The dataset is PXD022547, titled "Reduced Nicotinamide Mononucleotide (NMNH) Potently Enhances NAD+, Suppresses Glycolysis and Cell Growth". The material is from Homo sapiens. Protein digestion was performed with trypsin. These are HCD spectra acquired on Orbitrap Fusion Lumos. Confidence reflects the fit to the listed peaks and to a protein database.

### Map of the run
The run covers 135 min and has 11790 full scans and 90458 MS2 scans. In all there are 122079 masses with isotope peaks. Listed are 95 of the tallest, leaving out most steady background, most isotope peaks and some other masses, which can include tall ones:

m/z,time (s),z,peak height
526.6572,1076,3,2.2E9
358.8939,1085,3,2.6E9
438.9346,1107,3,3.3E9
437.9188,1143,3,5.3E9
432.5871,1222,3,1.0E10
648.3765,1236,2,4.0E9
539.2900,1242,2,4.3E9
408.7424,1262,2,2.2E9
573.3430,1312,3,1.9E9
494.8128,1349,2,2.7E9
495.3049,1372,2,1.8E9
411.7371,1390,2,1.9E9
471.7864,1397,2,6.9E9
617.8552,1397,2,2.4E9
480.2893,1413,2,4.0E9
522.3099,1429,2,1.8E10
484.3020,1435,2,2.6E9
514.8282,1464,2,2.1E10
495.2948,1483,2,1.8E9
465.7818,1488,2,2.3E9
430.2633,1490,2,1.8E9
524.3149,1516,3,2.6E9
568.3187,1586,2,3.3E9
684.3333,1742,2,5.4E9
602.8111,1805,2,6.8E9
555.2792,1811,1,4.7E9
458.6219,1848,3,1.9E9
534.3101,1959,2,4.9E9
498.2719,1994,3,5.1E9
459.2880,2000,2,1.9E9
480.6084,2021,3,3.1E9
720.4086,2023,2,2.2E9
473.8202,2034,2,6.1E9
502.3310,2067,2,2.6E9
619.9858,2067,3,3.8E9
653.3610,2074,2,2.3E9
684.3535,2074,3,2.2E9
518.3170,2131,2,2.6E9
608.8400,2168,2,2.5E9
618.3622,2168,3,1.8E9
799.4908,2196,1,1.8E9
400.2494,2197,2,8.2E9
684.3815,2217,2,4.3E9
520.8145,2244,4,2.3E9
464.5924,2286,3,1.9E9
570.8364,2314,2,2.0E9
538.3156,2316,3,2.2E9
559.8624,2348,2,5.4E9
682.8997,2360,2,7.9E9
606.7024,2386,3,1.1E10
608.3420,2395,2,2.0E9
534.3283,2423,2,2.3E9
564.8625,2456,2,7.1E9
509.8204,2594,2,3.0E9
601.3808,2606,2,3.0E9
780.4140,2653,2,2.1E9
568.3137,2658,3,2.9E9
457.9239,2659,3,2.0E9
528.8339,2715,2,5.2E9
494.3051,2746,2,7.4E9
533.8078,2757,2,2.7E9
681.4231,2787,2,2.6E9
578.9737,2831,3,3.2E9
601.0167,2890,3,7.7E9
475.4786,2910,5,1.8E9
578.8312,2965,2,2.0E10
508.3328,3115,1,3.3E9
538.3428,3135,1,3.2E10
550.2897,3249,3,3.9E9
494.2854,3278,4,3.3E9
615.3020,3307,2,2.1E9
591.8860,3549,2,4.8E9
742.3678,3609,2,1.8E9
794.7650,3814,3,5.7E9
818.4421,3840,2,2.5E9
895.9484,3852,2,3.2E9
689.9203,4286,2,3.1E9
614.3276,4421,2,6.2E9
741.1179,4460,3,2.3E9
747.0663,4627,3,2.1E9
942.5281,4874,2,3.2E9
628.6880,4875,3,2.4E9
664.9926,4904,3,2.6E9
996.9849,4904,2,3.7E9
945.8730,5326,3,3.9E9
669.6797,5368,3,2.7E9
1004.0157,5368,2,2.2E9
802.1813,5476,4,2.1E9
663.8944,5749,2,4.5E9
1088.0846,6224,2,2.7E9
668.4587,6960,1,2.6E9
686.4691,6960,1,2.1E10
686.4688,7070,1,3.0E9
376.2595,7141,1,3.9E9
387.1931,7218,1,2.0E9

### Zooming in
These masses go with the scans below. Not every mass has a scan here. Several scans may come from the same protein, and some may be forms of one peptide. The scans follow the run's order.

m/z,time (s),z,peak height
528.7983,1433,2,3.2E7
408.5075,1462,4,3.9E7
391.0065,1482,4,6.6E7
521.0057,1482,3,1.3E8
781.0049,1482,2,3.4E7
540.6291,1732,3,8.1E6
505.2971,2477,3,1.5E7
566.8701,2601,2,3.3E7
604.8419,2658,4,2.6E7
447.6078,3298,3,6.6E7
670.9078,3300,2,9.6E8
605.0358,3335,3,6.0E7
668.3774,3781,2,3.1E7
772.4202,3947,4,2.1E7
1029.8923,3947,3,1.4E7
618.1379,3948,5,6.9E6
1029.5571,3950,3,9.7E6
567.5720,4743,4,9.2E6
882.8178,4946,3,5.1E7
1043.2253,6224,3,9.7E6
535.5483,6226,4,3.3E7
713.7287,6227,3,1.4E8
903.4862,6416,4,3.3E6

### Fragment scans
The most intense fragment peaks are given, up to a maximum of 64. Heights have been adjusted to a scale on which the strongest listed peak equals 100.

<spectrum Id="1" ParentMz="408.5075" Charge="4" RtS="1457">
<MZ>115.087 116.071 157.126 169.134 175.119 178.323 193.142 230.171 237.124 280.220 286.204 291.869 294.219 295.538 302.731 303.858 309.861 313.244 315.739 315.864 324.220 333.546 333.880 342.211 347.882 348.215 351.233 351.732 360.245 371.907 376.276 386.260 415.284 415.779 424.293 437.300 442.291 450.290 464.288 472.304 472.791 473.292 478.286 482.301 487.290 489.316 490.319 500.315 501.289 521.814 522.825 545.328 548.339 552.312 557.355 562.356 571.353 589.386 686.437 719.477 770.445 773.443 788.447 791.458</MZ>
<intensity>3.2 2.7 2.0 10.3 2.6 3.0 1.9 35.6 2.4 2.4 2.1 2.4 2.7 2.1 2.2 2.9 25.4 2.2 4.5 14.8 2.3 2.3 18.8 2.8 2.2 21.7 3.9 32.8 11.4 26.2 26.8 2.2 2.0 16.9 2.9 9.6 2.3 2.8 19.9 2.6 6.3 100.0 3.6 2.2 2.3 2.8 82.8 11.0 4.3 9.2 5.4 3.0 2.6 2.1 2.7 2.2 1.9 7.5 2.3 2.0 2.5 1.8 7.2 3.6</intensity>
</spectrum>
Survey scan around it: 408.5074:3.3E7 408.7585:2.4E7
Top hit: K(tmt)DK(tmt)DPVNK(tmt), leaning, 70%; else (tmt)-KDK(tmt)DPVNK(tmt), doubtful, 15%
The peaks do not settle the modification site.
From: Small ribosomal subunit protein eS25 (RPS25, P62851)
Marked peaks (best match): intact tag (230.171) | b4 3+ (315.864) | b5 3+ (348.215) | y1 (376.276) | b3 2+ (415.779) | b4-H2O 2+ (464.288) | b2 (473.292) | y2 (490.319) | b5 2+ (521.814) | b6 2+ (571.353) | y3 (589.386) | y4 (686.437)

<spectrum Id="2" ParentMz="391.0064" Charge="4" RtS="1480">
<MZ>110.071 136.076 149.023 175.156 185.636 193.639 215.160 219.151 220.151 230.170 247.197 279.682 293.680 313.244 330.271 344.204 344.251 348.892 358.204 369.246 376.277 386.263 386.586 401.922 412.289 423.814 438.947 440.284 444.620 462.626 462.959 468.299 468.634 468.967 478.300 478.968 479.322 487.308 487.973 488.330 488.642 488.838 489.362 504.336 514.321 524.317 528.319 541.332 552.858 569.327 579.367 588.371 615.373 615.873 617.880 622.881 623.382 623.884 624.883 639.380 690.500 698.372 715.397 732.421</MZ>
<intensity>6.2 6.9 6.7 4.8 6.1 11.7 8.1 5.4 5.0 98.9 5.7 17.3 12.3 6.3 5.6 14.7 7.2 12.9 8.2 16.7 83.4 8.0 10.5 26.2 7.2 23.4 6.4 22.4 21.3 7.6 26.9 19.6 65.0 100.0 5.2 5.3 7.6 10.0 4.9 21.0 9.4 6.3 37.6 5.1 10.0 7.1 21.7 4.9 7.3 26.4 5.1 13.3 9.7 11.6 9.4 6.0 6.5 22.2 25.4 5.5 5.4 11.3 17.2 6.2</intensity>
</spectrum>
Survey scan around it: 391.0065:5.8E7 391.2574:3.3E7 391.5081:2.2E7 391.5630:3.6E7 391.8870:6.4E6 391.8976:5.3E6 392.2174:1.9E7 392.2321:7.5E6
Top hit: (tmt)-RAEEK(tmt)IK(tmt), confident, 99%
From: Large ribosomal subunit protein uL15 (RPL27A, P46776)
Marked peaks: b1 2+ (193.639) | b2-H2O 2+ (220.151) | intact tag (230.170) | b3 2+ (293.680) | b4 2+ (358.204) | y1 (376.277) | y3 2+ (423.814) | b2-NH3 (440.284) | y2 (489.362) | b5-NH3 2+ (528.319) | y5 2+ (552.858) | b3-NH3 (569.327) | y6-H2O 2+ (579.367) | y6 2+ (588.371) | b4-NH3 (698.372) | b4 (715.397)

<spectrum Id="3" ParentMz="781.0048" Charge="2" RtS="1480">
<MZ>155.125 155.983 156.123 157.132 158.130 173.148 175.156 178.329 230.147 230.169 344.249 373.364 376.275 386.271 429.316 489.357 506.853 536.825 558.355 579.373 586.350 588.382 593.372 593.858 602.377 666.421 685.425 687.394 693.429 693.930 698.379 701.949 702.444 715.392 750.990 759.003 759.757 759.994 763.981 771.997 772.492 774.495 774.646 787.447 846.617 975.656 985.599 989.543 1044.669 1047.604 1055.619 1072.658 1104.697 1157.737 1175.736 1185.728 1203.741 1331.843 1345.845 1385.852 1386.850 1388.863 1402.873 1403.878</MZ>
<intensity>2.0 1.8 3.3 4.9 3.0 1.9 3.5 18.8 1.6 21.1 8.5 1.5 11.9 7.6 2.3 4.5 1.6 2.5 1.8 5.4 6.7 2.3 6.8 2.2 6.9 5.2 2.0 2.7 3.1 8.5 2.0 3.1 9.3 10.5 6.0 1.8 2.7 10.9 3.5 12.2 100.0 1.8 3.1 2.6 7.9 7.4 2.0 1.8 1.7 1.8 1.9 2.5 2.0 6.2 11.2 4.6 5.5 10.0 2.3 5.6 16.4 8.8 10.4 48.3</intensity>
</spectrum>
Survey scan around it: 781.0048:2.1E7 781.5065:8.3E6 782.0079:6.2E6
Same neutral mass as scan 2, at another charge and at about the same time. Recurring here: scan 2's b4, y1, y2 and y6 2+.
Top hit: (tmt)-RAEEK(tmt)IK(tmt), confident, 99%
From: Large ribosomal subunit protein uL15 (RPL27A, P46776)
Marked peaks: intact tag (230.169) | y1 (376.275) | b1 (386.271) | a2 (429.316) | y2 (489.357) | b5 2+ (536.825) | a3 (558.355) | y6-H2O 2+ (579.373) | b3 (586.350) | y6 2+ (588.382) | b6 2+ (593.372) | a4 (687.394) | b4 (715.392) | precursor-H2O 2+ (771.997) | precursor-NH3 2+ (772.492) | y3 (846.617) | y4 (975.656) | b5-NH3 (1055.619) | b5 (1072.658) | y5 (1104.697) | y6-H2O (1157.737) | y6 (1175.736) | b6 (1185.728)

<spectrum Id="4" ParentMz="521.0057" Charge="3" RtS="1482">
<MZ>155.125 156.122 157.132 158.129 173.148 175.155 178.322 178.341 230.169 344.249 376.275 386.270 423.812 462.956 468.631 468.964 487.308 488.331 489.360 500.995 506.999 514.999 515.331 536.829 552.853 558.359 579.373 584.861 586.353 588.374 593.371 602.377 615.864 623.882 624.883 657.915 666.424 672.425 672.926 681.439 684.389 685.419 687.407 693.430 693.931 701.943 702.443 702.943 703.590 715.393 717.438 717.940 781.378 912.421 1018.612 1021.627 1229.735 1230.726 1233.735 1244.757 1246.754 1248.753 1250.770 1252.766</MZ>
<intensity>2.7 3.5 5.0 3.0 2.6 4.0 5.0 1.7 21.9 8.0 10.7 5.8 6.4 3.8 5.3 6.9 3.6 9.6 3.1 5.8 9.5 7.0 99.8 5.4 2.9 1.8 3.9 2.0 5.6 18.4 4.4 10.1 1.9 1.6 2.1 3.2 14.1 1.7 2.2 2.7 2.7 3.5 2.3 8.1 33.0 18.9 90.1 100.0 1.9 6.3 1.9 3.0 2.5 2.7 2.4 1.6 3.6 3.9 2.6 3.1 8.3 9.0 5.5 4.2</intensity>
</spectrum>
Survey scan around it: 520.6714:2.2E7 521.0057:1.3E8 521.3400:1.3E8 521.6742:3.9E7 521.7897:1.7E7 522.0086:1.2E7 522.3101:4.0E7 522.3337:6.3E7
Same neutral mass as scan 3, in a different charge state and at about the same time. Recurring here: scan 3's b1, b3, b4, b5 2+, b6 2+, y1, y2 and y6 2+.
Top hit: (tmt)-RAEEK(tmt)IK(tmt), confident, 99%
From: Large ribosomal subunit protein uL15 (RPL27A, P46776)
Marked peaks: intact tag (230.169) | y1 (376.275) | b1 (386.270) | y3 2+ (423.812) | y4 2+ (488.331) | y2 (489.360) | precursor-H2O 3+ (514.999) | precursor-NH3 3+ (515.331) | b5 2+ (536.829) | y5 2+ (552.853) | a3 (558.359) | y6-H2O 2+ (579.373) | b6-NH3 2+ (584.861) | b3 (586.353) | y6 2+ (588.374) | b6 2+ (593.371) | b4 (715.393)

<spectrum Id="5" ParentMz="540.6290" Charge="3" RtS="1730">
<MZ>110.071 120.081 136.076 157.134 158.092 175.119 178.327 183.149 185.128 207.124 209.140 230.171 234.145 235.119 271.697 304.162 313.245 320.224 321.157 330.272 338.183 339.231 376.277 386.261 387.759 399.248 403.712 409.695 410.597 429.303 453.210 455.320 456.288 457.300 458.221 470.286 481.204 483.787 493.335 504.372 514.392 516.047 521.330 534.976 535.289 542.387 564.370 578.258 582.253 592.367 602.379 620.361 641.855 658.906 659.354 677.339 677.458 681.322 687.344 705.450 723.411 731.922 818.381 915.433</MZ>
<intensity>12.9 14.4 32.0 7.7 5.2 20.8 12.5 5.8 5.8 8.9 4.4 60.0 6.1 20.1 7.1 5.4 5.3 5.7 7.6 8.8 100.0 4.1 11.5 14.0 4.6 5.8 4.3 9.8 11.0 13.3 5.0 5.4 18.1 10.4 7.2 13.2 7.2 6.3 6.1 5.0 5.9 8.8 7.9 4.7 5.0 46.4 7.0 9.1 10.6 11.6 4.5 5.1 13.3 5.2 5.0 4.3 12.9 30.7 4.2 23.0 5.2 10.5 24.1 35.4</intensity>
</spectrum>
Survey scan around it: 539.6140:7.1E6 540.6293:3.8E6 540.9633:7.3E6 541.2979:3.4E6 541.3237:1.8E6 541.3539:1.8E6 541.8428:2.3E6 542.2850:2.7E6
Top hit: IAK(tmt)YPHVEDYR, confident, 99%
From: Proteasome activator complex subunit 3 (PSME3, P61289)
Marked peaks: immonium H (110.071) | immonium Y (136.076) | a2 (157.134) | y1-NH3 (158.092) | y1 (175.119) | b2 (185.128) | PH-CO internal (207.124) | intact tag (230.171) | PH internal (235.119) | b3 2+ (271.697) | y2-NH3 (321.157) | y2 (338.183) | y6 2+ (409.695) | AK(tmt) internal (429.303) | y3 (453.210) | y7 2+ (458.221) | b6 2+ (470.286) | HVED internal (481.204) | K(tmt)Y-CO internal (493.335) | a3 (514.392) | K(tmt)Y internal (521.330) | b3 (542.387) | PHVED internal (578.258) | y4 (582.253) | AK(tmt)Y internal (592.367) | b9 2+ (641.855) | a4 (677.458) | y5 (681.322) | b4 (705.450) | y6 (818.381) | y7 (915.433)

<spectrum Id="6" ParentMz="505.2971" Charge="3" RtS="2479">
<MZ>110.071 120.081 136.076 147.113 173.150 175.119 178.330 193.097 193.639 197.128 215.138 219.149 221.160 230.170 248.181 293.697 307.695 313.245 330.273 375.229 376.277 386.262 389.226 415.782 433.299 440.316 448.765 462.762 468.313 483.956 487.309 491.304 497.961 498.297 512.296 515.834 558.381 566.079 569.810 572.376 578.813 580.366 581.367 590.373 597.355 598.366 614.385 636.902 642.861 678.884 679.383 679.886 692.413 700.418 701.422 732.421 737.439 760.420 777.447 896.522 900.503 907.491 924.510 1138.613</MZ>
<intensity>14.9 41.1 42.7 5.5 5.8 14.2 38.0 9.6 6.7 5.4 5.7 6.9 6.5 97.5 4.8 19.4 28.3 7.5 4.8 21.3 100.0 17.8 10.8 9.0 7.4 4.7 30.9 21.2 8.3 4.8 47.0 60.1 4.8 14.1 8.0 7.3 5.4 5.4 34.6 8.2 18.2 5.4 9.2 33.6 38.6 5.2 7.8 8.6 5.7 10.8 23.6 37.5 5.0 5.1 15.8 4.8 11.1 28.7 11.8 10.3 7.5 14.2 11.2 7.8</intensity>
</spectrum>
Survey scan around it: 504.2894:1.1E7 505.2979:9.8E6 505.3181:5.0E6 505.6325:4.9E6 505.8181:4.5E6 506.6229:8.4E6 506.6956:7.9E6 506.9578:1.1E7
Top hit: (tmt)-RVEYFVDK(tmt), confident, 99%
From: RCC1 domain-containing protein 1 (RCCD1, A6NED2)
Marked peaks: immonium F (120.081) | immonium Y (136.076) | b1 2+ (193.639) | intact tag (230.170) | b3 2+ (307.695) | y1 (376.277) | b4 2+ (389.226) | b5 2+ (462.762) | b2-NH3 (468.313) | y2 (491.304) | b6 2+ (512.296) | b7 2+ (569.810) | y3 (590.373) | b3-NH3 (597.355) | b3 (614.385) | y4 (737.439) | b4-NH3 (760.420) | b4 (777.447) | a5 (896.522) | y5 (900.503) | b5-NH3 (907.491) | b5 (924.510) | b7 (1138.613)

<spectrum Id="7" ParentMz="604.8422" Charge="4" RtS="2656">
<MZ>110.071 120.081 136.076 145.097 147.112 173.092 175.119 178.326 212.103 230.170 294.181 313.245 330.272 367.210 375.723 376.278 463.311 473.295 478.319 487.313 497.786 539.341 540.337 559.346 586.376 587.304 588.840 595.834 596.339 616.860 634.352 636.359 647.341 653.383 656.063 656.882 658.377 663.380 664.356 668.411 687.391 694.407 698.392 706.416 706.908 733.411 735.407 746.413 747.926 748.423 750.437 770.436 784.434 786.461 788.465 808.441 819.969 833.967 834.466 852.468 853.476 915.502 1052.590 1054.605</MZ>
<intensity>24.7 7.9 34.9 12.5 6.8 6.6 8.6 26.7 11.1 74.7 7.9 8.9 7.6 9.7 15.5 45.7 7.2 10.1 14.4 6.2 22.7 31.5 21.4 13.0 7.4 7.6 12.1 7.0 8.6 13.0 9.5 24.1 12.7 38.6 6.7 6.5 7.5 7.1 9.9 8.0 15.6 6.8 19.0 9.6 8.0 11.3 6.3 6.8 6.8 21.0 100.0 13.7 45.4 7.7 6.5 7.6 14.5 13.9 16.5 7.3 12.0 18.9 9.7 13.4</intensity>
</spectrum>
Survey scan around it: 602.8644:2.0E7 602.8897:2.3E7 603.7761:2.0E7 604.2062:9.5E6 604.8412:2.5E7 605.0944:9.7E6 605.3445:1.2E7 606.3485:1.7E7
Top hit: ATYDK(tmt)LC(cam)K(tmt)EVPNYK(tmt), confident, 99%
From: Small ribosomal subunit protein eS25 (RPS25, P62851)
Marked peaks: immonium Y (136.076) | a2 (145.097) | b2 (173.092) | PN internal (212.103) | intact tag (230.170) | y4-NH3 2+ (367.210) | y4 2+ (375.723) | y1 (376.278) | DK(tmt) internal (473.295) | K(tmt)E internal (487.313) | y2 (539.341) | DK(tmt)L internal (586.376) | y3-NH3 (636.359) | C(cam)K(tmt)E internal (647.341) | y3 (653.383) | y10 3+ (656.063) | y7 2+ (668.411) | y11 3+ (694.407) | y4-NH3 (733.411) | DK(tmt)LC(cam) internal (746.413) | y8 2+ (748.423) | y4 (750.437) | b9 2+ (784.434) | b5 (808.441) | b10 2+ (833.967) | b10 2+ M+1 (834.466)

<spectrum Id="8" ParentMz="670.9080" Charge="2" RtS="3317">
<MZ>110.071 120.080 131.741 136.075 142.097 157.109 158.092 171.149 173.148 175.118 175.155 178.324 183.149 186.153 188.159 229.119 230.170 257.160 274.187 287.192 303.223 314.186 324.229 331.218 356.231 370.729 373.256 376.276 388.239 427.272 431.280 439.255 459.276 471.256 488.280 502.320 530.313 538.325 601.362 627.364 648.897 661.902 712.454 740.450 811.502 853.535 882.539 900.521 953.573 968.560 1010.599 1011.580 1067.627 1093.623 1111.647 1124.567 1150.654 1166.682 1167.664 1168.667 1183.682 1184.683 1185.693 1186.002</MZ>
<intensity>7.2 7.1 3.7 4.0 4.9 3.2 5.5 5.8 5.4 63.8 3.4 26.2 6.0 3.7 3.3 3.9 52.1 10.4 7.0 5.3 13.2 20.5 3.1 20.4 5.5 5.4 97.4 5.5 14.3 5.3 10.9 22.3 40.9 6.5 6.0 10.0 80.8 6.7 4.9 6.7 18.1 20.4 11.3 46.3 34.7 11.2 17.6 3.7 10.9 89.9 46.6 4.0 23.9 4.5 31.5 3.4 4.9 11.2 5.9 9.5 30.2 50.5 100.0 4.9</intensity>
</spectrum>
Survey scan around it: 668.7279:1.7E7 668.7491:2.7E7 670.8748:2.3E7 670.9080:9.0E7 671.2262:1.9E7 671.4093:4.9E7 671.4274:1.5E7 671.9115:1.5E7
Top hit: (tmt)-TGAAPIIDVVR, confident, 99%
From: Large ribosomal subunit protein uL15 (RPL27A, P46776)
Marked peaks: y1-H2O (157.109) | y1-NH3 (158.092) | y1 (175.118) | ID internal (229.119) | intact tag (230.170) | y2-NH3 (257.160) | y2 (274.187) | a1 (303.223) | PII internal (324.229) | b1 (331.218) | y3-NH3 (356.231) | y3 (373.256) | b2 (388.239) | a3 (431.280) | PIID internal (439.255) | b3 (459.276) | y4-NH3 (471.256) | y4 (488.280) | a4 (502.320) | b4 (530.313) | PIIDV internal (538.325) | y5 (601.362) | b5 (627.364) | precursor-H2O 2+ (661.902) | a6 (712.454) | b6 (740.450) | y7 (811.502) | b7 (853.535) | y8 (882.539) | y9 (953.573) | b8 (968.560) | y10 (1010.599) | b9 (1067.627)

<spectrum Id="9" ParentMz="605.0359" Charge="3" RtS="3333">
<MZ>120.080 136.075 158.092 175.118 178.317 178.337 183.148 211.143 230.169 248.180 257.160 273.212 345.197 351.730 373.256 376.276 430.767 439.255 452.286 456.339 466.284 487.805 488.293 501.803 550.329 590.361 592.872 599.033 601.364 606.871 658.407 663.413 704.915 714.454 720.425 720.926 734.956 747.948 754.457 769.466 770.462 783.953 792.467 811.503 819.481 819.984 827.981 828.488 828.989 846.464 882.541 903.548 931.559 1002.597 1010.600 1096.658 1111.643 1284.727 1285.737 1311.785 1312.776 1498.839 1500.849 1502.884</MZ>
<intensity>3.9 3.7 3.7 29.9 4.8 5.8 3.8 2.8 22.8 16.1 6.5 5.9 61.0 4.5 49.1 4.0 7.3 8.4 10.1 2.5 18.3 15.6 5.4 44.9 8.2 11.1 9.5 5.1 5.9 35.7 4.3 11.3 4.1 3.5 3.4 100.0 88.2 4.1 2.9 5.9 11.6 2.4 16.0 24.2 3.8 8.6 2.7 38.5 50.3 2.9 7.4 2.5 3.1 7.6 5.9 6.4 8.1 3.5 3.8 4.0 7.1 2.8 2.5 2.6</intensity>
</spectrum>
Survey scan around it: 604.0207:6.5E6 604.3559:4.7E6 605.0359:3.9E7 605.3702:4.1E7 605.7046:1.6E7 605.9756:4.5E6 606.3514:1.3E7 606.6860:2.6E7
Relative to scan 8, this peptide measures about 472.28 Da heavier. Shared peaks include scan 8's y1, y3, y5, y7, y8 and y10. Shifted by that mass: scan 8's b3 to 931.559 (b5 here), b4 to 1002.597 (b6 here).
Top hit: (tmt)-N(deam)K(tmt)TGAAPIIDVVR, confident, 99%
From: Large ribosomal subunit protein uL15 (RPL27A, P46776)
Marked peaks: y1-NH3 (158.092) | y1 (175.118) | PI-CO internal (183.148) | PI internal (211.143) | intact tag (230.169) | y2-NH3 (257.160) | b1 (345.197) | b2 2+ (351.730) | y3 (373.256) | b4 2+ (430.767) | PIID internal (439.255) | b5 2+ (466.284) | b6 2+ (501.803) | b7 2+ (550.329) | precursor-H2O 3+ (599.033) | y5 (601.364) | b8 2+ (606.871) | b9 2+ (663.413) | y6 (714.454) | b10 2+ (720.926) | y12 2+ (734.956) | b11 2+ (770.462) | y7 (811.503) | y8 (882.541) | b5 (931.559) | b6 (1002.597) | y10 (1010.600) | y11 (1111.643)

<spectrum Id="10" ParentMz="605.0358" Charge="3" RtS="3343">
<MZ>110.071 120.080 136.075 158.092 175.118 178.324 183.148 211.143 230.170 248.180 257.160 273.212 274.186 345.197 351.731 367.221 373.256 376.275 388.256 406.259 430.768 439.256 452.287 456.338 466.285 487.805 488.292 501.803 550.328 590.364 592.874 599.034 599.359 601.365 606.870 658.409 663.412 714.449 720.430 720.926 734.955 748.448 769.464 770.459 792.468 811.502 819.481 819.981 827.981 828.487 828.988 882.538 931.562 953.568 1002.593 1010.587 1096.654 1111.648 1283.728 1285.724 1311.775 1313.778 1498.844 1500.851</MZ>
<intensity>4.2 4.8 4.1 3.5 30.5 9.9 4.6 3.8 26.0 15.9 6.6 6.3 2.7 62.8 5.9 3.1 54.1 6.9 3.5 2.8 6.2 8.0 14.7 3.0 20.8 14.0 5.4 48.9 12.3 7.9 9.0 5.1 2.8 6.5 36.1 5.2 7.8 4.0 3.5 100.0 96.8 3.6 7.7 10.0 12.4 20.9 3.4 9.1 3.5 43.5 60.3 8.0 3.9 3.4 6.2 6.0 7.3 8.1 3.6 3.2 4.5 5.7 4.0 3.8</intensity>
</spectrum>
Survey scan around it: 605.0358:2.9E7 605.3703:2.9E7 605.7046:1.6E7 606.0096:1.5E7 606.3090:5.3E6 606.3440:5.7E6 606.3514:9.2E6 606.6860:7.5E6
The same precursor as scan 9 and at about the same time. The peaks in common include scan 9's y3, y5, y6, y7, y8, y10, y11 and y12 2+.
Top hit: (tmt)-N(deam)K(tmt)TGAAPIIDVVR, confident, 99%
From: Large ribosomal subunit protein uL15 (RPL27A, P46776)
Marked peaks: y1-NH3 (158.092) | y1 (175.118) | PI-CO internal (183.148) | PI internal (211.143) | intact tag (230.170) | y2-NH3 (257.160) | y2 (274.186) | b1 (345.197) | b2 2+ (351.731) | y3 (373.256) | y7 2+ (406.259) | b4 2+ (430.768) | PIID internal (439.256) | b5 2+ (466.285) | b6 2+ (501.803) | b7 2+ (550.328) | precursor-H2O 3+ (599.034) | precursor-NH3 3+ (599.359) | y5 (601.365) | b8 2+ (606.870) | b9 2+ (663.412) | y6 (714.449) | b10 2+ (720.926) | y12 2+ (734.955) | b11 2+ (770.459) | y7 (811.502) | y8 (882.538) | b5 (931.562) | y9 (953.568) | b6 (1002.593) | y10 (1010.587) | y11 (1111.648)

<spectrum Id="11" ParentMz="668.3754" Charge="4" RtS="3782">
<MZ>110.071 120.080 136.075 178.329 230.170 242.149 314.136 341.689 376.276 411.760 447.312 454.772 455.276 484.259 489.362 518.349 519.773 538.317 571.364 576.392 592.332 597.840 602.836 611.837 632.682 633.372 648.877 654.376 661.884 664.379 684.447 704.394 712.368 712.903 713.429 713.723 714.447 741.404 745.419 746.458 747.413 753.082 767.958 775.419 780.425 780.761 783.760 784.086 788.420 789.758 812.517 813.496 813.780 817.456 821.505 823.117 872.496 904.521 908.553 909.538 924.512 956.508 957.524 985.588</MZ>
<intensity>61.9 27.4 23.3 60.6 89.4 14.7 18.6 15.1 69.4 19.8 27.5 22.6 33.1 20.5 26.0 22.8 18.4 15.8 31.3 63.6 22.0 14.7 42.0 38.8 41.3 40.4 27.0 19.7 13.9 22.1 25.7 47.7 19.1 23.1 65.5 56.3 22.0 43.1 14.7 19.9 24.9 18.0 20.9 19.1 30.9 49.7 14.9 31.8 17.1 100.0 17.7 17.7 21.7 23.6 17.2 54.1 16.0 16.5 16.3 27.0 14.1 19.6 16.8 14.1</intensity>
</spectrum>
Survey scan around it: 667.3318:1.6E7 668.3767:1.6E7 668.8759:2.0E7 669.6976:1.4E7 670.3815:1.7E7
Top hit: not identified

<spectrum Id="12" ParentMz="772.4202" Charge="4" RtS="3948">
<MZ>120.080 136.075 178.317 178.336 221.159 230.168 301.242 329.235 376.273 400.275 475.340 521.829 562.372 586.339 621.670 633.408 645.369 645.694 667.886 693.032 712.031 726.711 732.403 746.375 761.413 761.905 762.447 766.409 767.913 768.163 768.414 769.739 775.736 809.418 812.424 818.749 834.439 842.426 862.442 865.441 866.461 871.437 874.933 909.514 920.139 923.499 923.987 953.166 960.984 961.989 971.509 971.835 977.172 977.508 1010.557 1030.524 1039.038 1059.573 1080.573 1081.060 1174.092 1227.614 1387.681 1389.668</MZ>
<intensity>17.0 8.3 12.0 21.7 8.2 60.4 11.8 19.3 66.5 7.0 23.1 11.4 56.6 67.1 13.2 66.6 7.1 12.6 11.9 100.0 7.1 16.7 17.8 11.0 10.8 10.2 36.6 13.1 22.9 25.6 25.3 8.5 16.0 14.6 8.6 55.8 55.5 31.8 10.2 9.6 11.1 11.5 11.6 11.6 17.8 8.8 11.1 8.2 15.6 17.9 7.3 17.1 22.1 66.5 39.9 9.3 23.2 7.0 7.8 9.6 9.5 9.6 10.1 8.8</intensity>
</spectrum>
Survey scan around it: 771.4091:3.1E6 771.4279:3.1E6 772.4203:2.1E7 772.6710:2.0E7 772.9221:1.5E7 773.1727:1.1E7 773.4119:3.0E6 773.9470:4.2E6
Top hit: (tmt)-VAADVK(tmt)EYERENVDTFEASVK(tmt), confident, 99%
From: Serine/threonine-protein kinase PRP4 homolog (PRP4K, Q13523)
Marked peaks: immonium F (120.080) | immonium Y (136.075) | intact tag (230.168) | a1 (301.242) | b1 (329.235) | y1 (376.273) | b2 (400.275) | y2 (475.340) | b6 2+ (521.829) | y3 (562.372) | b4 (586.339) | b12 3+ (621.670) | y4 (633.408) | b8 2+ (667.886) | b14 3+ (693.032) | b15 3+ (726.711) | b9 2+ (732.403) | y5 (762.447) | precursor-H2O 4+ (767.913) | precursor-NH3 4+ (768.163) | precursor-NH3 4+ M+1 (768.414) | b16 3+ (775.736) | y12 2+ (812.424) | b17 3+ (818.749) | y17 3+ (834.439) | b18 3+ (842.426) | b11-NH3 2+ (866.461) | b19 3+ (871.437) | y6 (909.514) | y20 3+ (920.139) | y7 (1010.557) | b14-NH3 2+ (1030.524) | b14 2+ (1039.038) | b15-H2O 2+ (1080.573) | b15-NH3 2+ (1081.060) | b17 2+ (1227.614)

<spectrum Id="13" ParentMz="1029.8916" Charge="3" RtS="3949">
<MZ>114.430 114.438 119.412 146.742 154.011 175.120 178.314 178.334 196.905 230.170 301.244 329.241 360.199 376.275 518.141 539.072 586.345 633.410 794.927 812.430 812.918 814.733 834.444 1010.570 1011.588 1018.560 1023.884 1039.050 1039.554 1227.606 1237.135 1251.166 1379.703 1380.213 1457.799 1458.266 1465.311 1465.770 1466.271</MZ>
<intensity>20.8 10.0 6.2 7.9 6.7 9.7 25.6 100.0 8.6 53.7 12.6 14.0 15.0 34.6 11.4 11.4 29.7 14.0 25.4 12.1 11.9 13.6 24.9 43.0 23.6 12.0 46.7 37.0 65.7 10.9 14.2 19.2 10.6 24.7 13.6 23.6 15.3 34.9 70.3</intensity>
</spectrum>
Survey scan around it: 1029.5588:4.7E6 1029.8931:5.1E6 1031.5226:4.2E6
Top hit: (tmt)-VAADVK(tmt)EYERENVDTFEASVK(tmt) isolated at M+1, fairly confident, 90%
From: Serine/threonine-protein kinase PRP4 homolog (PRP4K, Q13523)
Marked peaks: intact tag (230.170) | a1 (301.244) | b1 (329.241) | y1 (376.275) | b4 (586.345) | y4 (633.410) | y12 2+ (812.430) | y7 (1010.570) | precursor-NH3 3+ (1023.884) | b14 2+ (1039.050) | b14 2+ M+1 (1039.554) | y17 2+ (1251.166)

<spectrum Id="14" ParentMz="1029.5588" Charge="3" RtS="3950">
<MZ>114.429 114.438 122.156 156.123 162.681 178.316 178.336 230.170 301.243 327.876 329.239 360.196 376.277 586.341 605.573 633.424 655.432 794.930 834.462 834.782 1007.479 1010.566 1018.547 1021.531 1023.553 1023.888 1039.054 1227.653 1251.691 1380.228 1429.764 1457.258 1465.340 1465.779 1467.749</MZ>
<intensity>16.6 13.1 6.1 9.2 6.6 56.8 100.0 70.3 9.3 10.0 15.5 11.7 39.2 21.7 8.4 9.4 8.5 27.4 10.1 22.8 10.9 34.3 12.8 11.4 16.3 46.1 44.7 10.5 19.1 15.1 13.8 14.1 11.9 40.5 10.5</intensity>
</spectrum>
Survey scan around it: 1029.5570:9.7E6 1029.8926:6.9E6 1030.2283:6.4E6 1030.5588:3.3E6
Same neutral mass as scan 12, at another charge and at about the same time. Shared peaks include scan 12's b1, b4, b14 2+, y1 and y7.
Top hit: (tmt)-VAADVK(tmt)EYERENVDTFEASVK(tmt), fairly confident, 90%
From: Serine/threonine-protein kinase PRP4 homolog (PRP4K, Q13523)
Marked peaks: intact tag (230.170) | a1 (301.243) | b1 (329.239) | y1 (376.277) | b4 (586.341) | y4 (633.424) | y7 (1010.566) | precursor-H2O 3+ (1023.553) | precursor-NH3 3+ (1023.888) | b14 2+ (1039.054) | b17 2+ (1227.653) | y11 (1467.749)

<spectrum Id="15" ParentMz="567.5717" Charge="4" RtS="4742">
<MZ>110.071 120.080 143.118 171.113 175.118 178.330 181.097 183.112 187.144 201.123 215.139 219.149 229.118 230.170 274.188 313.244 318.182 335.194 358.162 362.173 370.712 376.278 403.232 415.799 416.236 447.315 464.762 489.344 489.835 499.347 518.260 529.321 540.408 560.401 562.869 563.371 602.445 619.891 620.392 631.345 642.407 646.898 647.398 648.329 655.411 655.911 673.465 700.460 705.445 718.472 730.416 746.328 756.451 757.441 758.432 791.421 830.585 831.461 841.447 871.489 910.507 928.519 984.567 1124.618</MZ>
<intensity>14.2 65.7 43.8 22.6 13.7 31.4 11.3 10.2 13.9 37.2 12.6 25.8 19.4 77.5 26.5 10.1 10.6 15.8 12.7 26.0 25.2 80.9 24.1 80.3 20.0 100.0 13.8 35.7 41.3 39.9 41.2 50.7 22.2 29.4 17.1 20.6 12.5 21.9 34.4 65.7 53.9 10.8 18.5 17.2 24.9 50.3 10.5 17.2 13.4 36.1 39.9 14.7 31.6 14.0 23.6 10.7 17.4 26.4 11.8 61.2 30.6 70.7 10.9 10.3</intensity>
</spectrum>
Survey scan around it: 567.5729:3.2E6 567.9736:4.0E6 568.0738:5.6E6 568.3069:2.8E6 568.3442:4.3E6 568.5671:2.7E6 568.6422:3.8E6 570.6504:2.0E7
Top hit: ITSEAEDLVANFFPK(tmt)K(tmt), fairly confident, 90%
From: Proteasome activator complex subunit 3 (PSME3, P61289)
Marked peaks: immonium F (120.080) | a2 (187.144) | b2 (215.139) | intact tag (230.170) | EDL internal (358.162) | y1 (376.278) | y3 2+ (415.799) | y5 2+ (562.869) | y5 2+ M+1 (563.371) | y6 2+ (619.891) | y7-NH3 2+ (646.898) | y7 2+ (655.411) | b7 (746.328) | y3 (830.585)

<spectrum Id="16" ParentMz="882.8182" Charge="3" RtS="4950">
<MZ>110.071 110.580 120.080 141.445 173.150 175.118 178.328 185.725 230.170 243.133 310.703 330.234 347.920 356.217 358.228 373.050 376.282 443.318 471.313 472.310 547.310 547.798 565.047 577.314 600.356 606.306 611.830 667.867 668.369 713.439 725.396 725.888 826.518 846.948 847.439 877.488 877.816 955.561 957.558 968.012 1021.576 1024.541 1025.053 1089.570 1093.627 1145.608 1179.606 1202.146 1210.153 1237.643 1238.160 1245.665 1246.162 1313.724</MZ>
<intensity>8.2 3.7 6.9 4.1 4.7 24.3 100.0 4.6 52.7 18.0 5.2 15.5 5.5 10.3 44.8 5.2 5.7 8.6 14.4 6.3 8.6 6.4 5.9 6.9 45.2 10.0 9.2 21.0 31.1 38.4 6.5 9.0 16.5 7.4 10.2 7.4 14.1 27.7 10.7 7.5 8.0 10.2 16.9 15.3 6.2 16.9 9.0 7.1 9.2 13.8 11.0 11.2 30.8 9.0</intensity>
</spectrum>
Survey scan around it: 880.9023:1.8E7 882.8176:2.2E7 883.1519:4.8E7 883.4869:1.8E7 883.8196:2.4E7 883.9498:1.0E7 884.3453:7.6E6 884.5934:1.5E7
Top hit: (tmt)-QIEILELEDLEK(tmt)EC(cam)SLAR, confident, 99%
From: Nuclear pore complex protein Nup160 (NUP160, Q12769)
Marked peaks: y1 (175.118) | intact tag (230.170) | a1 (330.234) | IEI internal (356.217) | b1 (358.228) | a2 (443.318) | b2 (471.313) | b3 (600.356) | y5 (606.306) | y9 2+ (667.867) | y9 2+ M+1 (668.369) | b4 (713.439) | b5 (826.518) | b6 (955.561)

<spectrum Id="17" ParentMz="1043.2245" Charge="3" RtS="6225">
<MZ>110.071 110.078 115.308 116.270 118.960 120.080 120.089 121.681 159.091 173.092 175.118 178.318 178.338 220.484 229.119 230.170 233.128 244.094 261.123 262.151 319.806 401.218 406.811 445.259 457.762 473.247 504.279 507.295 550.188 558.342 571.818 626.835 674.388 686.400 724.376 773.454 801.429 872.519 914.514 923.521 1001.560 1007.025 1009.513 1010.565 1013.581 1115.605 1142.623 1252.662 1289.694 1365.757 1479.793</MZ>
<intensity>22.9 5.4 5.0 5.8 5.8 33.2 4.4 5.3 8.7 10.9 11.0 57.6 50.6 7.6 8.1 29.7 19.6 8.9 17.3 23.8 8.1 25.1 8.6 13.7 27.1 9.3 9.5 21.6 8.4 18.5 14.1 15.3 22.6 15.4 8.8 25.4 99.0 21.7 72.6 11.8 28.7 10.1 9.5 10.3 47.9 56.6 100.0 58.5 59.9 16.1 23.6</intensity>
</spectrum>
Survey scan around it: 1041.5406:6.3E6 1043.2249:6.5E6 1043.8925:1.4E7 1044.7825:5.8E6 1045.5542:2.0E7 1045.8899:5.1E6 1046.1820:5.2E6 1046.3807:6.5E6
Top hit: (tmt)-SQLQDLVEFPYVNLHNEVVGIIESR, confident, 99%
From: Nuclear pore complex protein Nup160 (NUP160, Q12769)
Marked peaks: immonium H (110.071) | immonium F (120.080) | y1 (175.118) | DL internal (229.119) | intact tag (230.170) | PY-CO internal (233.128) | QD internal (244.094) | PY internal (261.123) | y2 (262.151) | b2 (445.259) | y4 (504.279) | b3 (558.342) | y11 2+ (626.835) | y6 (674.388) | b4 (686.400) | PYVNLH internal (724.376) | y7 (773.454) | b5 (801.429) | y8 (872.519) | b6 (914.514) | y9 (1001.560) | b15 2+ (1007.025) | b7 (1013.581) | y10 (1115.605) | b8 (1142.623) | y11 (1252.662) | b9 (1289.694) | y12 (1365.757) | y13 (1479.793)

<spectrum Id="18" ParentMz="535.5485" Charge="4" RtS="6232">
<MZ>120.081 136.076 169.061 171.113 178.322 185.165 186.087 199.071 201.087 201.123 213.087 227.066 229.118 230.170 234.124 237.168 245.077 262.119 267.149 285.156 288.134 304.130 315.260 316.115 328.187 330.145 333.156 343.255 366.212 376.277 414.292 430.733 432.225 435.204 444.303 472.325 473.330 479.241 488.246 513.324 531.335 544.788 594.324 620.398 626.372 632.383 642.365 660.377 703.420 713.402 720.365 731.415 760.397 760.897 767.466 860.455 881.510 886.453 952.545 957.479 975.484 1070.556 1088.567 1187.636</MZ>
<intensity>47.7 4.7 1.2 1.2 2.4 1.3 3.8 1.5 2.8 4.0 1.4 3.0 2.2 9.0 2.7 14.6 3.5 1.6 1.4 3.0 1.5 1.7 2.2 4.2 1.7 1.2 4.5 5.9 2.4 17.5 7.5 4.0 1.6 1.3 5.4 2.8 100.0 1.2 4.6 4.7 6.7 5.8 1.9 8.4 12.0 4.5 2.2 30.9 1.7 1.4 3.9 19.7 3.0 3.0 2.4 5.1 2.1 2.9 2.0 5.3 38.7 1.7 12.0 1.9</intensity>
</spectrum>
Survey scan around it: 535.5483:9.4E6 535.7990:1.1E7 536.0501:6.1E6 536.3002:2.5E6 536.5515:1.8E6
Top hit: (tmt)-ITSEAEDLVANFFPK(tmt), confident, 99%
From: Proteasome activator complex subunit 3 (PSME3, P61289)
Marked peaks: immonium F (120.081) | VA internal (171.113) | AN internal (186.087) | EA internal (201.087) | DL-CO internal (201.123) | ED-H2O internal (227.066) | DL internal (229.118) | intact tag (230.170) | NF-CO internal (234.124) | y2 2+ (237.168) | ED internal (245.077) | NF internal (262.119) | VAN internal (285.156) | a1 (315.260) | AED internal (316.115) | DLV internal (328.187) | ANF internal (333.156) | b1 (343.255) | y1 (376.277) | VANF internal (432.225) | b2 (444.303) | y2 (473.330) | b3-H2O (513.324) | b3 (531.335) | y3 (620.398) | a4 (632.383) | b4-H2O (642.365) | b4 (660.377) | a5 (703.420) | b5-H2O (713.402) | b5 (731.415) | y4 (767.466) | b6 (860.455) | y5 (881.510) | y6 (952.545) | b7-H2O (957.479) | b7 (975.484) | b8-H2O (1070.556) | b8 (1088.567) | b9 (1187.636)

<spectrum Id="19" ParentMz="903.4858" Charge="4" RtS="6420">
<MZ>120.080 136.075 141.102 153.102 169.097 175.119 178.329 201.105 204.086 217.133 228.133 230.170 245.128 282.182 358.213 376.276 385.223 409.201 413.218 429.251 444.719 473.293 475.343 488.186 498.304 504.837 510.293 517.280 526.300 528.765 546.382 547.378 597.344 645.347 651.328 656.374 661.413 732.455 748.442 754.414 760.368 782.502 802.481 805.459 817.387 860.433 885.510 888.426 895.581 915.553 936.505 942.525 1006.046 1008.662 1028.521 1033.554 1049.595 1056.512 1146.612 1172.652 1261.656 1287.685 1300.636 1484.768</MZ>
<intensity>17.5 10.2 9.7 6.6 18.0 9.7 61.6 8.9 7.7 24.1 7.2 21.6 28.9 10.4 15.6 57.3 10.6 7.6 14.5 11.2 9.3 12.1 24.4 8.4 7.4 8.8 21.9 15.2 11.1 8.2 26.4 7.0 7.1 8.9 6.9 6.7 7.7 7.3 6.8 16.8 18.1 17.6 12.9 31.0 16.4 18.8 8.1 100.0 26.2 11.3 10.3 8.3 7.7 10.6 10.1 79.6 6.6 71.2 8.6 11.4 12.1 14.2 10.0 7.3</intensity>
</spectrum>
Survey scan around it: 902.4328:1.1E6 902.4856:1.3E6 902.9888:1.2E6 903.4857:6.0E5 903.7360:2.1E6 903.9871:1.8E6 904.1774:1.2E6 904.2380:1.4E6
Top hit: (tmt)-TGGAEDGAPAPFIAVQPFPALLDLPMGSDAVK(tmt), confident, 99%
From: RCC1 domain-containing protein 1 (RCCD1, A6NED2)
Marked peaks: immonium F (120.080) | AP-CO internal (141.102) | AP internal (169.097) | PF-CO internal (217.133) | VQ internal (228.133) | intact tag (230.170) | PF internal (245.128) | PAL internal (282.182) | PFI internal (358.213) | y1 (376.276) | PAPF internal (413.218) | APFI internal (429.251) | y2 (475.343) | PALLD internal (510.293) | y8 2+ (517.280) | PAPFI internal (526.300) | y3 (546.382) | b5 (645.347) | PFIAVQ internal (656.374) | y4 (661.413) | y5 (748.442) | b6 (760.368) | y6 (805.459) | b7 (817.387) | a8 (860.433) | b8 (888.426) | y7 (936.505) | y17-NH3 2+ (1006.046) | a10 (1028.521) | y8 (1033.554) | b10 (1056.512) | y10 (1261.656) | b12 (1300.636) | b14 (1484.768)

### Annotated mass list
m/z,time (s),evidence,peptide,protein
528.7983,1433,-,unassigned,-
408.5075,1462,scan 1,K(tmt)DK(tmt)DPVNK(tmt) (site uncertain),RPS25
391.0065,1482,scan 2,(tmt)-RAEEK(tmt)IK(tmt),RPL27A
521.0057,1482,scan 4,(tmt)-RAEEK(tmt)IK(tmt),RPL27A
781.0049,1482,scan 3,(tmt)-RAEEK(tmt)IK(tmt),RPL27A
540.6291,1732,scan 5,IAK(tmt)YPHVEDYR,PSME3
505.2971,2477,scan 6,(tmt)-RVEYFVDK(tmt),RCCD1
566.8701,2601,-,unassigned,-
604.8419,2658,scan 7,ATYDK(tmt)LC(cam)K(tmt)EVPNYK(tmt),RPS25
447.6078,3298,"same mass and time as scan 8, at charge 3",(tmt)-TGAAPIIDVVR,RPL27A
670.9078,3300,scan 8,(tmt)-TGAAPIIDVVR,RPL27A
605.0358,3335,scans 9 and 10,(tmt)-N(deam)K(tmt)TGAAPIIDVVR,RPL27A
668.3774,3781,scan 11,unassigned,-
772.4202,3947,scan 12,(tmt)-VAADVK(tmt)EYERENVDTFEASVK(tmt),PRP4K
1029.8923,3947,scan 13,(tmt)-VAADVK(tmt)EYERENVDTFEASVK(tmt) isolated at M+1,PRP4K
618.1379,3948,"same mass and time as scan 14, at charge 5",(tmt)-VAADVK(tmt)EYERENVDTFEASVK(tmt),PRP4K
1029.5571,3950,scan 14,(tmt)-VAADVK(tmt)EYERENVDTFEASVK(tmt),PRP4K
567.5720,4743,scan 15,ITSEAEDLVANFFPK(tmt)K(tmt),PSME3
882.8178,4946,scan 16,(tmt)-QIEILELEDLEK(tmt)EC(cam)SLAR,NUP160
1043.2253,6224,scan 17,(tmt)-SQLQDLVEFPYVNLHNEVVGIIESR,NUP160
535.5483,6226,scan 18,(tmt)-ITSEAEDLVANFFPK(tmt),PSME3
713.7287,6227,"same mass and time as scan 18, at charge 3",(tmt)-ITSEAEDLVANFFPK(tmt),PSME3
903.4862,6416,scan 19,(tmt)-TGGAEDGAPAPFIAVQPFPALLDLPMGSDAVK(tmt),RCCD1

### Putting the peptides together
- Scans 1 and 7: 2 peptides of Small ribosomal subunit protein eS25 (RPS25, P62851). These scans cover residues 18-25 and 53-66 of its 125 residues.
- Scans 2, 3, 4, 8, 9 and 10: 3 peptides of Large ribosomal subunit protein uL15 (RPL27A, P46776). These scans cover residues 93-105 and 132-138 of its 148 residues.
- Scans 5, 15 and 18: 3 peptides of Proteasome activator complex subunit 3 (PSME3, P61289). These scans cover residues 22-37 and 193-203 of its 254 residues.
- Scans 6 and 19: 2 peptides of RCC1 domain-containing protein 1 (RCCD1, A6NED2). These scans cover residues 273-304 and 345-352 of its 376 residues.
- Scans 16 and 17: 2 peptides of Nuclear pore complex protein Nup160 (NUP160, Q12769). These scans cover residues 1045-1069 and 1174-1191 of its 1436 residues.